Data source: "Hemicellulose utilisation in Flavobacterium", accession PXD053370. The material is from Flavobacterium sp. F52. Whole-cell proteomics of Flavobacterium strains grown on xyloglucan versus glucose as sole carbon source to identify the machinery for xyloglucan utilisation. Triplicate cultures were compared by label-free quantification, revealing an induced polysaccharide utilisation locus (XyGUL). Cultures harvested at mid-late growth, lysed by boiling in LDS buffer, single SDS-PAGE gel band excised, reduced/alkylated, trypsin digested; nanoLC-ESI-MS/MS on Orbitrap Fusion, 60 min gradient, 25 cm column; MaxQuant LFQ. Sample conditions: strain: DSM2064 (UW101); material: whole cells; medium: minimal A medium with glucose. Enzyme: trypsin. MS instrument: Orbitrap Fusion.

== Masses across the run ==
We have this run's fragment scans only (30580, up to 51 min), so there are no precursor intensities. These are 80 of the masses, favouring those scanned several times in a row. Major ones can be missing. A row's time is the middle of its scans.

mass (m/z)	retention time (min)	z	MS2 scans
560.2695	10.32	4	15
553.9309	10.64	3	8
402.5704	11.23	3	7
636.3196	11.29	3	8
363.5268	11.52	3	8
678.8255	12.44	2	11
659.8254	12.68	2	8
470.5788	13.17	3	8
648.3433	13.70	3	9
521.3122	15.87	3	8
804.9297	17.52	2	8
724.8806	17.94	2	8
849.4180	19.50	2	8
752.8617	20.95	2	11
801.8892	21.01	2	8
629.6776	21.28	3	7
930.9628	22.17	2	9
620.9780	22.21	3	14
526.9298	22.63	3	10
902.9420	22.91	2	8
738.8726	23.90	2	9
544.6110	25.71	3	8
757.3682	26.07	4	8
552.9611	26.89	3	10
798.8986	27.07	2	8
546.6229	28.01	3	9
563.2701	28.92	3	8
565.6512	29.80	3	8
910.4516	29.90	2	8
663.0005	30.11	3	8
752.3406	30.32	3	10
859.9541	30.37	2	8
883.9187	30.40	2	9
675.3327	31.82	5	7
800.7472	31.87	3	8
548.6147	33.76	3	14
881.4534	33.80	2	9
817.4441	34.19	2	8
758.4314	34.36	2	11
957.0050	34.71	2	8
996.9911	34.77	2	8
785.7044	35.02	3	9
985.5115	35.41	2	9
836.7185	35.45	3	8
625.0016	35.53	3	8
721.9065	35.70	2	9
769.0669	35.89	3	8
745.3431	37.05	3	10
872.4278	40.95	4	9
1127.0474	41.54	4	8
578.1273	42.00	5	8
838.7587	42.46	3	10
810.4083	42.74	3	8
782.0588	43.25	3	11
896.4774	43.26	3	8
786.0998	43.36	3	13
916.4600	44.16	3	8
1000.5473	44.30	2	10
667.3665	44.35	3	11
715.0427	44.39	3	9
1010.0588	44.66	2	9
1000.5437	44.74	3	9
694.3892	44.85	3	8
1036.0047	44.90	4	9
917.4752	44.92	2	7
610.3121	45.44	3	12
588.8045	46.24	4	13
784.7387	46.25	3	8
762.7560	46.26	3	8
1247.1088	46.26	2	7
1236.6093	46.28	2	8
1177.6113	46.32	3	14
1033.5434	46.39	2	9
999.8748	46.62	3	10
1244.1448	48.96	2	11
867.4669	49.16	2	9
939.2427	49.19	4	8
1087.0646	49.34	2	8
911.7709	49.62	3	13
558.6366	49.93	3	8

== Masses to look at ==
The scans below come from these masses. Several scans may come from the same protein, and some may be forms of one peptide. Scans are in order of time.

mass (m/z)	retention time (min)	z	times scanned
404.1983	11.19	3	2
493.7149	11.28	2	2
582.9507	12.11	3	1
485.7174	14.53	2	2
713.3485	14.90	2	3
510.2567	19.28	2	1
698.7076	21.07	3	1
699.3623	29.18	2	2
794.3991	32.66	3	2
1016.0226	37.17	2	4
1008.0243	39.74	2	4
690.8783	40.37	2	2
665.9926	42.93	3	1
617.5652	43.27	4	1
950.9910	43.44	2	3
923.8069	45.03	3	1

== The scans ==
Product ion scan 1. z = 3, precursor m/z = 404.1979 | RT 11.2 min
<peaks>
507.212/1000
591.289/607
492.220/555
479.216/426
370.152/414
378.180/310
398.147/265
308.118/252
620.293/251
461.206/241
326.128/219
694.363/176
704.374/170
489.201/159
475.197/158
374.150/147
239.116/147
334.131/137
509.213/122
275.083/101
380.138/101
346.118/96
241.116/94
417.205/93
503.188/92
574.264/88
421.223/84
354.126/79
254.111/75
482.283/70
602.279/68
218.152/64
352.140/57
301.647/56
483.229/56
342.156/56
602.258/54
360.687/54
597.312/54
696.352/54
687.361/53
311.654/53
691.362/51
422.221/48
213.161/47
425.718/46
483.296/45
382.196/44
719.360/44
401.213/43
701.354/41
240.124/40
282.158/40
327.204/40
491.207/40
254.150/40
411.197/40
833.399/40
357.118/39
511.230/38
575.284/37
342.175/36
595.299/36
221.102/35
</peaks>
Assignment: HTMHIVNC(cam)AK
Confidence: 0.99
Close rivals: -
Fragment matches:
213.161: internal IV
218.152: y2
221.102: b2-H2O
239.116: b2
254.111: b4²⁺
301.647: b5-H2O²⁺
327.204: internal IVN
342.156: a3
346.118: internal NC(cam)A
352.140: b3-H2O
370.152: b3
374.150: internal VNC(cam)
378.180: y3
417.205: b7²⁺
421.223: y7²⁺
475.197: y4-NH3
479.216: a4
489.201: b4-H2O
492.220: y4
507.212: b4
574.264: y5-NH3
591.289: y5
602.279: b5-H2O
620.293: b5
687.361: y6-NH3
701.354: b6-H2O
704.374: y6
719.360: b6
833.399: b7

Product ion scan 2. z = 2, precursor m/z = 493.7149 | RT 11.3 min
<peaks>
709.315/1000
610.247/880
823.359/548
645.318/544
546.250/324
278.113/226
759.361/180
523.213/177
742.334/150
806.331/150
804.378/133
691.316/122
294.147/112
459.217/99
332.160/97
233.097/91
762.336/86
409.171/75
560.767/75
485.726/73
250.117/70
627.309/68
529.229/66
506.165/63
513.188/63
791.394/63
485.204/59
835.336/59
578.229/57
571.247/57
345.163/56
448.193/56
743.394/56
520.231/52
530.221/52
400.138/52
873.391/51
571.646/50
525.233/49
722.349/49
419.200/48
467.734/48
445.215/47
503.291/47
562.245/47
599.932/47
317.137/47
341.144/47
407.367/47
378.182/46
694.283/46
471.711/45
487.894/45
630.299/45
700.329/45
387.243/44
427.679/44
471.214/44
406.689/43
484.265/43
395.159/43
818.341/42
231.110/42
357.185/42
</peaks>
Assignment: YNVSNDM(ox)K
Confidence: 0.99
Close rivals: -
Fragment matches:
250.117: a2
278.113: b2
294.147: y2
409.171: y3
459.217: y4-CH4SO
485.204: precursor-NH3²⁺
523.213: y4
546.250: y5-CH4SO
610.247: y5
645.318: y6-CH4SO
709.315: y6
759.361: y7-CH4SO
806.331: y7-NH3
823.359: y7

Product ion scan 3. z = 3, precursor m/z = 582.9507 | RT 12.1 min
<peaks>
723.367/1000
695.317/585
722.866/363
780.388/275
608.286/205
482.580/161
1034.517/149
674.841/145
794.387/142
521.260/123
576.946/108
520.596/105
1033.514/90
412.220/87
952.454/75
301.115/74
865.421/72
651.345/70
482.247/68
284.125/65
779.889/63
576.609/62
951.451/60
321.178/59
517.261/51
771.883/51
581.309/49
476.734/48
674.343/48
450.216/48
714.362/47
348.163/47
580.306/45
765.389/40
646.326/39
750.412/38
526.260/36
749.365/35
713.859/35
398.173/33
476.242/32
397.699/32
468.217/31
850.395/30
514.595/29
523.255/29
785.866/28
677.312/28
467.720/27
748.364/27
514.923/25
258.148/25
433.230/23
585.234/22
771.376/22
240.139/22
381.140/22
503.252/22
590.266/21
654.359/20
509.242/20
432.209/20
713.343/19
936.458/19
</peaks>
Assignment: unassigned
Seems to contain ions of: GENPGEKPAAVSSAESSK (3+, m/z 582.28): b3 301.115, y3 321.178, y4 450.216, y5 521.260, y6 608.286, y7 695.317, y8 794.387, y9 865.421, y10 936.458, b10 951.451, y11 1033.514

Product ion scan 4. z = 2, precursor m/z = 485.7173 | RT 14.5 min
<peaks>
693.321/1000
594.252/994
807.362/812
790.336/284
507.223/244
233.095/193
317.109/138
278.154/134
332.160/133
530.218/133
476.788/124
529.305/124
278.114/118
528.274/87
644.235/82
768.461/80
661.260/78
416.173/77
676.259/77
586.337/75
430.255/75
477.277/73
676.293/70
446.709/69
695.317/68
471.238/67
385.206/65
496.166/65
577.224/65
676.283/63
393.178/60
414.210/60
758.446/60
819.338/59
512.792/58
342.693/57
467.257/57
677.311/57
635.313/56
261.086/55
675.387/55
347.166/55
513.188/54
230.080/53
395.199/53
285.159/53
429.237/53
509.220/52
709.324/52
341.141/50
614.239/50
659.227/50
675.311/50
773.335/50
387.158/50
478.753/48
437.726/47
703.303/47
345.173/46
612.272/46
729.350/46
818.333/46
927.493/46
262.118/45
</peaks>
Relative to scan 2, this peptide measures about 16.00 Da lighter. The peaks in common include that scan's b2. Moved by the same mass: that scan's y2 to 278.154, y3 to 393.178, y4 to 507.223, y5 to 594.252, y6 to 693.321.
Assignment: YNVSNDMK
Confidence: 0.99
Close rivals: -
Fragment matches:
261.086: b2-NH3
278.114: b2
278.154: y2
317.109: internal SND
347.166: y6²⁺
393.178: y3
507.223: y4
577.224: y5-NH3
594.252: y5
675.311: y6-H2O
676.259: b6-NH3
676.293: y6-NH3
693.321: y6
790.336: y7-NH3
807.362: y7

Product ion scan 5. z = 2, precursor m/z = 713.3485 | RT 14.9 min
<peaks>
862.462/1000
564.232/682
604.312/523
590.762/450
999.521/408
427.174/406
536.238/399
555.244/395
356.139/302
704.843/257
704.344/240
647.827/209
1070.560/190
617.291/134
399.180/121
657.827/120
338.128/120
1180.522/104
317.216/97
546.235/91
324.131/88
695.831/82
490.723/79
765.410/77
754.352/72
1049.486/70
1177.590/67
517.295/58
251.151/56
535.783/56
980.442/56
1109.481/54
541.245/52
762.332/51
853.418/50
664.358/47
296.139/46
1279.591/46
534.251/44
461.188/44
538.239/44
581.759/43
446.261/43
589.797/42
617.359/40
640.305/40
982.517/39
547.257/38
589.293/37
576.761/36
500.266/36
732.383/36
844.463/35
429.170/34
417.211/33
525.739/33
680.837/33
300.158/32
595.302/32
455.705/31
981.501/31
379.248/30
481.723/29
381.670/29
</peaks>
Assignment: MSHAHPTFAEAVK
Confidence: 0.99
Close rivals: -
Fragment matches:
317.216: y3
338.128: b3-H2O
356.139: b3
381.670: b7²⁺
399.180: a4
417.211: internal PTFA
427.174: b4
446.261: y4
481.723: b9-H2O²⁺
490.723: b9²⁺
500.266: y9²⁺
517.295: y5
535.783: y10²⁺
536.238: a5
546.235: b10-H2O²⁺
555.244: b10²⁺
564.232: b5
581.759: b11-H2O²⁺
590.762: b11²⁺
595.302: y11-H2O²⁺
604.312: y11²⁺
617.291: internal PTFAEA
647.827: y12²⁺
664.358: y6
704.344: precursor-H2O²⁺
704.843: precursor-NH3²⁺
762.332: b7
765.410: y7
844.463: y8-H2O
862.462: y8
980.442: b9
981.501: y9-H2O
999.521: y9
1070.560: y10
1109.481: b10
1180.522: b11
1279.591: b12

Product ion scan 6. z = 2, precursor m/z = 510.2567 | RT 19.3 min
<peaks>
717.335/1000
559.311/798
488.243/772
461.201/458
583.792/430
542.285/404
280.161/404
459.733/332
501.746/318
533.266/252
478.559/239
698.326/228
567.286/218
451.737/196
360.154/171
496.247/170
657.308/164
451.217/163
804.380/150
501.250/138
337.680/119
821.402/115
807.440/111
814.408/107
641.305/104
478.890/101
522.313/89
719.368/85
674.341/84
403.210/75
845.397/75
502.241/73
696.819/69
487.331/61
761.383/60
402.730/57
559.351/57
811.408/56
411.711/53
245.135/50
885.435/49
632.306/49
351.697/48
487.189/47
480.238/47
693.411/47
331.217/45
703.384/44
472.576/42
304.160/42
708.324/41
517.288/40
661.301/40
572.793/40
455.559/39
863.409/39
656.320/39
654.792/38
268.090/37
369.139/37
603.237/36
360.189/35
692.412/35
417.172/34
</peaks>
Assignment: TPFDPMRR
Confidence: 0.99
Close rivals: -
Fragment matches:
280.161: y4²⁺
331.217: y2
337.680: y5²⁺
360.154: internal PFD
451.217: y7-NH3²⁺
459.733: y7²⁺
461.201: b4
501.250: precursor-H2O²⁺
501.746: precursor-NH3²⁺
542.285: y4-NH3
559.311: y4
656.320: y5-H2O
657.308: y5-NH3
674.341: y5
804.380: y6-NH3
821.402: y6
845.397: b7

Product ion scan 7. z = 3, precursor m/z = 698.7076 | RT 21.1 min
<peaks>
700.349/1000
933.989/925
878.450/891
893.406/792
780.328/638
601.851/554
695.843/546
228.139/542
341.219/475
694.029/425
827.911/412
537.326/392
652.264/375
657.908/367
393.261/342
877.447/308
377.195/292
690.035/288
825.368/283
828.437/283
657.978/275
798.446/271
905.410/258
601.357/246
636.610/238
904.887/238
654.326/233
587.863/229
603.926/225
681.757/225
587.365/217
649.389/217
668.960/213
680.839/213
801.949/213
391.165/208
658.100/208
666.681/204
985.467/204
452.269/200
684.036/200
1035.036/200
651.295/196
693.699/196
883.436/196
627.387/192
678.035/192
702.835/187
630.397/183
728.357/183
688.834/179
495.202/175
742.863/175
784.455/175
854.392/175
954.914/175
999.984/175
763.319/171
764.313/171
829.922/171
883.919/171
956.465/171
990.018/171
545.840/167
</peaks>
Assignment: VQLVHKPTGIQIQC(cam)SETR
Confidence: 0.99
Close rivals: -
Fragment matches:
341.219: b3
452.269: b8²⁺
537.326: b10²⁺
601.357: b11²⁺
649.389: b12-NH3²⁺
652.264: y5
657.908: b12²⁺
780.328: y6
801.949: b14²⁺
827.911: y14²⁺
877.447: y15²⁺
893.406: y7
933.989: y16²⁺

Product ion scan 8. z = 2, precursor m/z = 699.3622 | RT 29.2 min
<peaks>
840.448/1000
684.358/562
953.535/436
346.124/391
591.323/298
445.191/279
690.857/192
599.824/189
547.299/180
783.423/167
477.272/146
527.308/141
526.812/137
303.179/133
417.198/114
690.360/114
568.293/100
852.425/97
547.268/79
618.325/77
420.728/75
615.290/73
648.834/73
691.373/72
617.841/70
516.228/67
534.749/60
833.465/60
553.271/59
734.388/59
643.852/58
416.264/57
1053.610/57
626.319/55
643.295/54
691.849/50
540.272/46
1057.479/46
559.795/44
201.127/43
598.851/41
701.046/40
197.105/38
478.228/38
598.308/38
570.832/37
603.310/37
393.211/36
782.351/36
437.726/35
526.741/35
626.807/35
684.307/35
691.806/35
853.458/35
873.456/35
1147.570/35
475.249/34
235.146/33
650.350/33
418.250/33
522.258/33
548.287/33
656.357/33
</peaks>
Assignment: TDEVLGVHMIGAR
Confidence: 0.99
Close rivals: -
Fragment matches:
303.179: y3
346.124: b3
416.264: y4
417.198: a4
420.728: y8²⁺
445.191: b4
477.272: y9²⁺
526.812: y10²⁺
540.272: b5-H2O
547.299: y5
548.287: b10²⁺
591.323: y11²⁺
603.310: b12-H2O²⁺
615.290: b6
648.834: y12²⁺
684.358: y6
690.360: precursor-H2O²⁺
690.857: precursor-NH3²⁺
783.423: y7
840.448: y8
953.535: y9

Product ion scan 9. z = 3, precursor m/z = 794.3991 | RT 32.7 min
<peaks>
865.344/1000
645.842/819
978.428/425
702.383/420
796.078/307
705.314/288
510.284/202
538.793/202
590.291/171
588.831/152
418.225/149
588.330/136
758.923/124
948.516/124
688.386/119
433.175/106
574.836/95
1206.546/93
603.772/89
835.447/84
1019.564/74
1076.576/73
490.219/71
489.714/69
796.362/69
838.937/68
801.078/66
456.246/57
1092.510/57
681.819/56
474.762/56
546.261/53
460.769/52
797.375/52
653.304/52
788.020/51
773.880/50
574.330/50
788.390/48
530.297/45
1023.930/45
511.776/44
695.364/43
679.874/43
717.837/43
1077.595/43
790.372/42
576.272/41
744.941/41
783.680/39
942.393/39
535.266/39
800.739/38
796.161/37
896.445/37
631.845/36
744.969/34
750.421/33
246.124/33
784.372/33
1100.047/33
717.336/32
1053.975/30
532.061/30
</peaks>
Assignment: ISLHQQQLAGVDIIC(cam)DGEQTR
Confidence: 0.99
Close rivals: -
Fragment matches:
418.225: b7²⁺
433.175: y7²⁺
474.762: b8²⁺
489.714: y8²⁺
490.219: y8²⁺ M+1
510.284: b9²⁺
538.793: b10²⁺
546.261: y9²⁺
588.330: b11²⁺
588.831: b11²⁺ M+1
590.291: y5
603.772: y10²⁺
645.842: b12²⁺
653.304: y11²⁺
681.819: y12²⁺
702.383: b13²⁺
705.314: y6
717.336: y13²⁺
717.837: y13²⁺ M+1
750.421: b14-NH3²⁺
758.923: b14²⁺
773.880: y14²⁺
788.390: precursor-H2O³⁺
835.447: b7
838.937: b15²⁺
865.344: y7
896.445: b16²⁺
948.516: b8
978.428: y8
1019.564: b9
1076.576: b10
1206.546: y10

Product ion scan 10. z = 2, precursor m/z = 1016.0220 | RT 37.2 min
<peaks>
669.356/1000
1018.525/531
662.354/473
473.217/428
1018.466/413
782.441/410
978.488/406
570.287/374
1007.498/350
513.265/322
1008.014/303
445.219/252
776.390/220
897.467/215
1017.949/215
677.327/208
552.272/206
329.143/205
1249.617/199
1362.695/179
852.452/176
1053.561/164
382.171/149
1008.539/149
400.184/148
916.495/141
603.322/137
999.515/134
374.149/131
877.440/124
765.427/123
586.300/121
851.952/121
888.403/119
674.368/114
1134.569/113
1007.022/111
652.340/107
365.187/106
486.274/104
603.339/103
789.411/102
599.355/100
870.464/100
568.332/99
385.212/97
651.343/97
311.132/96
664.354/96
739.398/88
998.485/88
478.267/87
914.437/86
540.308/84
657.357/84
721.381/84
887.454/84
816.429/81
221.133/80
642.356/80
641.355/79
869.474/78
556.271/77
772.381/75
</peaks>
Assignment: EAQALGVLDGVTTNPSLM(ox)AK
Confidence: 0.99
Close rivals: -
Fragment matches:
311.132: b3-H2O
329.143: b3
365.187: y3
382.171: b4-H2O
400.184: b4
478.267: y4
513.265: b5
552.272: b6-H2O
570.287: b6
651.343: b7-H2O
652.340: b7-NH3
662.354: y6
669.356: b7
776.390: y7
782.441: b8
816.429: y16²⁺
851.952: y17²⁺
852.452: y17²⁺ M+1
869.474: a9
877.440: y8
897.467: b9
978.488: y9
1007.022: precursor-H2O²⁺
1007.498: precursor-NH3²⁺
1053.561: b11
1134.569: y11
1249.617: y12
1362.695: y13

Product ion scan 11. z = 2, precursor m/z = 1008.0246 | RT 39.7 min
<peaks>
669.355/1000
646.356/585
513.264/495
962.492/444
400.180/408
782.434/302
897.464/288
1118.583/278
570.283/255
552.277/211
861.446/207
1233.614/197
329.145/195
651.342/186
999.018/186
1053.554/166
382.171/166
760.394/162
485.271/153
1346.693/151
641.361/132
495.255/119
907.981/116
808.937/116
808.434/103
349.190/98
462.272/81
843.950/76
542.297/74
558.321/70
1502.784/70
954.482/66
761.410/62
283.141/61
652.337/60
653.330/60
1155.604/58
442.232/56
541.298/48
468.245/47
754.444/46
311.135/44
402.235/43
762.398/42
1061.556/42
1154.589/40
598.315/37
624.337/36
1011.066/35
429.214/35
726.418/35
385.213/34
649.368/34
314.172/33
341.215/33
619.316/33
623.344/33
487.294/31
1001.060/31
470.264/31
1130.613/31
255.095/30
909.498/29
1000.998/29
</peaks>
Against scan 10, the neutral mass is about 15.99 Da lighter. Shared peaks include that scan's b3, b4, b5, b6, b7, b8, b9 and b11. Shifted by that mass: that scan's y3 to 349.190, y4 to 462.272, y6 to 646.356, y7 to 760.394, y8 to 861.446.
Assignment: EAQALGVLDGVTTNPSLMAK
Confidence: 0.99
Close rivals: -
Fragment matches:
311.135: b3-H2O
329.145: b3
341.215: internal ALGV
349.190: y3
382.171: b4-H2O
400.180: b4
429.214: internal PSLM
462.272: y4
485.271: a5
495.255: b5-H2O
513.264: b5
552.277: b6-H2O
570.283: b6
641.361: a7
646.356: y6
651.342: b7-H2O
652.337: b7-NH3
669.355: b7
754.444: a8
760.394: y7
782.434: b8
808.434: y16²⁺
808.937: y16²⁺ M+1
843.950: y17²⁺
861.446: y8
897.464: b9
907.981: y18²⁺
954.482: b10
962.492: y9
999.018: precursor-H2O²⁺
1053.554: b11
1061.556: y10
1118.583: y11
1154.589: b12
1233.614: y12
1346.693: y13
1502.784: y15

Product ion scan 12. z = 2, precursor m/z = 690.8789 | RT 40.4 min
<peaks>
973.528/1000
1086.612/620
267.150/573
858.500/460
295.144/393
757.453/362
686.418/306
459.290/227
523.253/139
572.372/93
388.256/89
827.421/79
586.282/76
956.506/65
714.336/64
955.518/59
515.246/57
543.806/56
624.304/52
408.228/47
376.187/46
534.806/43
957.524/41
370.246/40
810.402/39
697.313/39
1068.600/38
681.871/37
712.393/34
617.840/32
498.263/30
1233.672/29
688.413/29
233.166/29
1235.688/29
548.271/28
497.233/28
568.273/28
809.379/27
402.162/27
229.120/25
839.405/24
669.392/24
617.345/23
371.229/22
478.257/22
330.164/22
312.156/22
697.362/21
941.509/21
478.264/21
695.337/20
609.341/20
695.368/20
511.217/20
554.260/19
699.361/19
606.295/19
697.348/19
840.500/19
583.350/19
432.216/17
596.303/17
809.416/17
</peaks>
Assignment: FFIDTANLAQIK
Confidence: 0.99
Close rivals: -
Fragment matches:
267.150: a2
295.144: b2
312.156: internal IDT-H2O
330.164: internal IDT
370.246: y3-H2O
371.229: y3-NH3
376.187: internal FID
388.256: y3
402.162: internal DTAN
408.228: b3
459.290: y4
478.264: y9-H2O²⁺
523.253: b4
534.806: y10-H2O²⁺
543.806: y10²⁺
572.372: y5
596.303: a5
606.295: b5-H2O
617.345: y11²⁺
624.304: b5
669.392: y6-NH3
681.871: precursor-H2O²⁺
686.418: y6
695.337: b6
757.453: y7
809.379: b7
840.500: y8-H2O
858.500: y8
955.518: y9-H2O
956.506: y9-NH3
973.528: y9
1068.600: y10-H2O
1086.612: y10
1233.672: y11

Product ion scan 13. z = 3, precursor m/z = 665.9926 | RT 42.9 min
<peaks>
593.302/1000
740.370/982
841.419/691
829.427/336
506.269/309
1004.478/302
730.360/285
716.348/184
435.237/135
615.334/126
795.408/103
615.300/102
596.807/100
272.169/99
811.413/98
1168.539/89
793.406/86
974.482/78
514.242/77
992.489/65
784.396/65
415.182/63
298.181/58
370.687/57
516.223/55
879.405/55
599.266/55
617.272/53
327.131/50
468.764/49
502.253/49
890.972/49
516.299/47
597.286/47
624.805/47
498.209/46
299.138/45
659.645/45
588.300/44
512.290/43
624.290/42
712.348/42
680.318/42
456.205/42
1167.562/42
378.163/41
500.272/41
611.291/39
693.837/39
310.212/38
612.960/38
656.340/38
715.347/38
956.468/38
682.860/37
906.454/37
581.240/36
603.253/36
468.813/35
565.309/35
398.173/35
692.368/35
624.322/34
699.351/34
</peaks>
Assignment: LTTDLADVYYTFSAYPR
Confidence: 0.99
Close rivals: -
Fragment matches:
272.169: y2
299.138: internal YY-CO
327.131: internal YY
370.687: y6²⁺
378.163: internal DVY
415.182: internal DLAD
435.237: y3
506.269: y4
593.302: y5
615.334: b6
624.805: y10-H2O²⁺
712.348: b7-H2O
730.360: b7
740.370: y6
811.413: b8-H2O
829.427: b8
841.419: y7
974.482: b9-H2O
992.489: b9
1004.478: y8

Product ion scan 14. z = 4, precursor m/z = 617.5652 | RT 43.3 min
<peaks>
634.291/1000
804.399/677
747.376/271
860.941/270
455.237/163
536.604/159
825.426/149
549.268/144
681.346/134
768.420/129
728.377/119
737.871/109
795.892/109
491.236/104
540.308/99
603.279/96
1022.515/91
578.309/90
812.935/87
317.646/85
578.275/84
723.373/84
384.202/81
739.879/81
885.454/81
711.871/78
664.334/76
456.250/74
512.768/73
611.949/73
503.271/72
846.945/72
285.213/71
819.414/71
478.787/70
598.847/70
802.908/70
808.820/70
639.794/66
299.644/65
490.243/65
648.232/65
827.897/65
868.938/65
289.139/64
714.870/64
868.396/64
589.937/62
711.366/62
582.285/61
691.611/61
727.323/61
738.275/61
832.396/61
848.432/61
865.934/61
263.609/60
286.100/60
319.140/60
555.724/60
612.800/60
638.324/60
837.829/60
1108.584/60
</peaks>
Assignment: VFHAPFLDIHPGFELLGSWER
Confidence: 0.90
Close rivals: -
Fragment matches:
289.139: y4²⁺
317.646: y5²⁺
384.202: b3
455.237: b4
490.243: y3
536.604: b14³⁺
634.291: y5
681.346: b6-H2O
739.879: b13²⁺
747.376: y6
804.399: b14²⁺
860.941: b15²⁺

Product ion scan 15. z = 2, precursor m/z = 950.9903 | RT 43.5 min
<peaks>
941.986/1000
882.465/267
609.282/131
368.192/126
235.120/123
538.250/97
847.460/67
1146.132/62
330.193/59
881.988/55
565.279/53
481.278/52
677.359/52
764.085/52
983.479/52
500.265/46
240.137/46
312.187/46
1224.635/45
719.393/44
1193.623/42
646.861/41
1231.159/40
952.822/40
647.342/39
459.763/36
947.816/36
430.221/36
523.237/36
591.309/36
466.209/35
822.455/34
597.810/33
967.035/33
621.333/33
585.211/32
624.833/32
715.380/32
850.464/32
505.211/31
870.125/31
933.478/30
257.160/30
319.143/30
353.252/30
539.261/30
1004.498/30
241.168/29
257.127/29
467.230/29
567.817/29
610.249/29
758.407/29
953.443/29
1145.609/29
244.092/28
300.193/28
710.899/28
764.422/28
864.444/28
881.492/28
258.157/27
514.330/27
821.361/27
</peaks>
Assignment: HPLTDIGLAQFVADFEK
Confidence: 0.99
Close rivals: -
Fragment matches:
235.120: b2
330.193: b3-H2O
459.763: b9²⁺
538.250: y4
609.282: y5
646.861: b12²⁺
677.359: b6
847.460: b8
882.465: y16²⁺
941.986: precursor-H2O²⁺
983.479: y8
1193.623: b11
1224.635: y11

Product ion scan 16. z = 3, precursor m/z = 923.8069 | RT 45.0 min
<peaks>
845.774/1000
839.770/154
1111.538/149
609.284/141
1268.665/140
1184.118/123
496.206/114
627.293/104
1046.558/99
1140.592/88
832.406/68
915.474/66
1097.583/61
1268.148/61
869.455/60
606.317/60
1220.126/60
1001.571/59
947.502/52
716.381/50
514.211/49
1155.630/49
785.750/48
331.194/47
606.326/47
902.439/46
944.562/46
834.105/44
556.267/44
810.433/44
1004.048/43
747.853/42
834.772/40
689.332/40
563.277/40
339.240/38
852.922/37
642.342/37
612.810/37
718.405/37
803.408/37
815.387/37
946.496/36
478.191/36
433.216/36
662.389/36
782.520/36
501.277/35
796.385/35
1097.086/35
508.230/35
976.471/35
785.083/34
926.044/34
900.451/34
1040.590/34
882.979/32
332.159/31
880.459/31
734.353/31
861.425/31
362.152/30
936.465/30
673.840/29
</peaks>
Assignment: YAPASSTSIQQDYDKAVLIISELEK
Confidence: 0.90
Close rivals: -
Fragment matches:
332.159: b3
718.405: y6
845.774: y23³⁺
869.455: y24³⁺
944.562: y8
946.496: y16²⁺
1046.558: y18²⁺
1097.086: y19²⁺
1097.583: y19²⁺ M+1
1140.592: y20²⁺
1184.118: y21²⁺
1268.148: y23²⁺

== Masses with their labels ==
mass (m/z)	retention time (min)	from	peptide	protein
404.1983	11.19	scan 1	HTMHIVNC(cam)AK	tal
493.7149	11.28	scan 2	YNVSNDM(ox)K	-
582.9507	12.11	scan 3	unknown	-
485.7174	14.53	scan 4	YNVSNDMK	-
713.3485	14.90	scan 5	MSHAHPTFAEAVK	Dihydrolipoyl dehydrogenase (A0ABY0LPA3)
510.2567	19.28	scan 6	TPFDPMRR	-
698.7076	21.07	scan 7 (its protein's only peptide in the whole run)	VQLVHKPTGIQIQC(cam)SETR	Peptide chain release factor 2 (A0A444VTT9) (rests on one peptide)
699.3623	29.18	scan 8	TDEVLGVHMIGAR	Dihydrolipoyl dehydrogenase (A0ABY0LPA3)
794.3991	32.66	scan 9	ISLHQQQLAGVDIIC(cam)DGEQTR	-
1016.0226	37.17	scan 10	EAQALGVLDGVTTNPSLM(ox)AK	tal
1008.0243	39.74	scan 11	EAQALGVLDGVTTNPSLMAK	tal
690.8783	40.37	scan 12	FFIDTANLAQIK	tal
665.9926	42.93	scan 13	LTTDLADVYYTFSAYPR	-
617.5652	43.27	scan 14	VFHAPFLDIHPGFELLGSWER	-
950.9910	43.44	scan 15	HPLTDIGLAQFVADFEK	tal
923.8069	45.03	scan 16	YAPASSTSIQQDYDKAVLIISELEK	-

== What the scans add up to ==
- Scans 1, 10, 11, 12 and 15: 4 peptides of Probable transaldolase (tal, A0A444W5G4, Flavobacterium anhuiense). These scans cover residues 3-34, 171-180 and 199-215 of its 218 residues.
- Scans 5 and 8: 2 peptides of Dihydrolipoyl dehydrogenase (SAMN02927916_1780, A0ABY0LPA3, Flavobacterium anhuiense). These scans cover residues 405-417 and 441-453 of its 467 residues.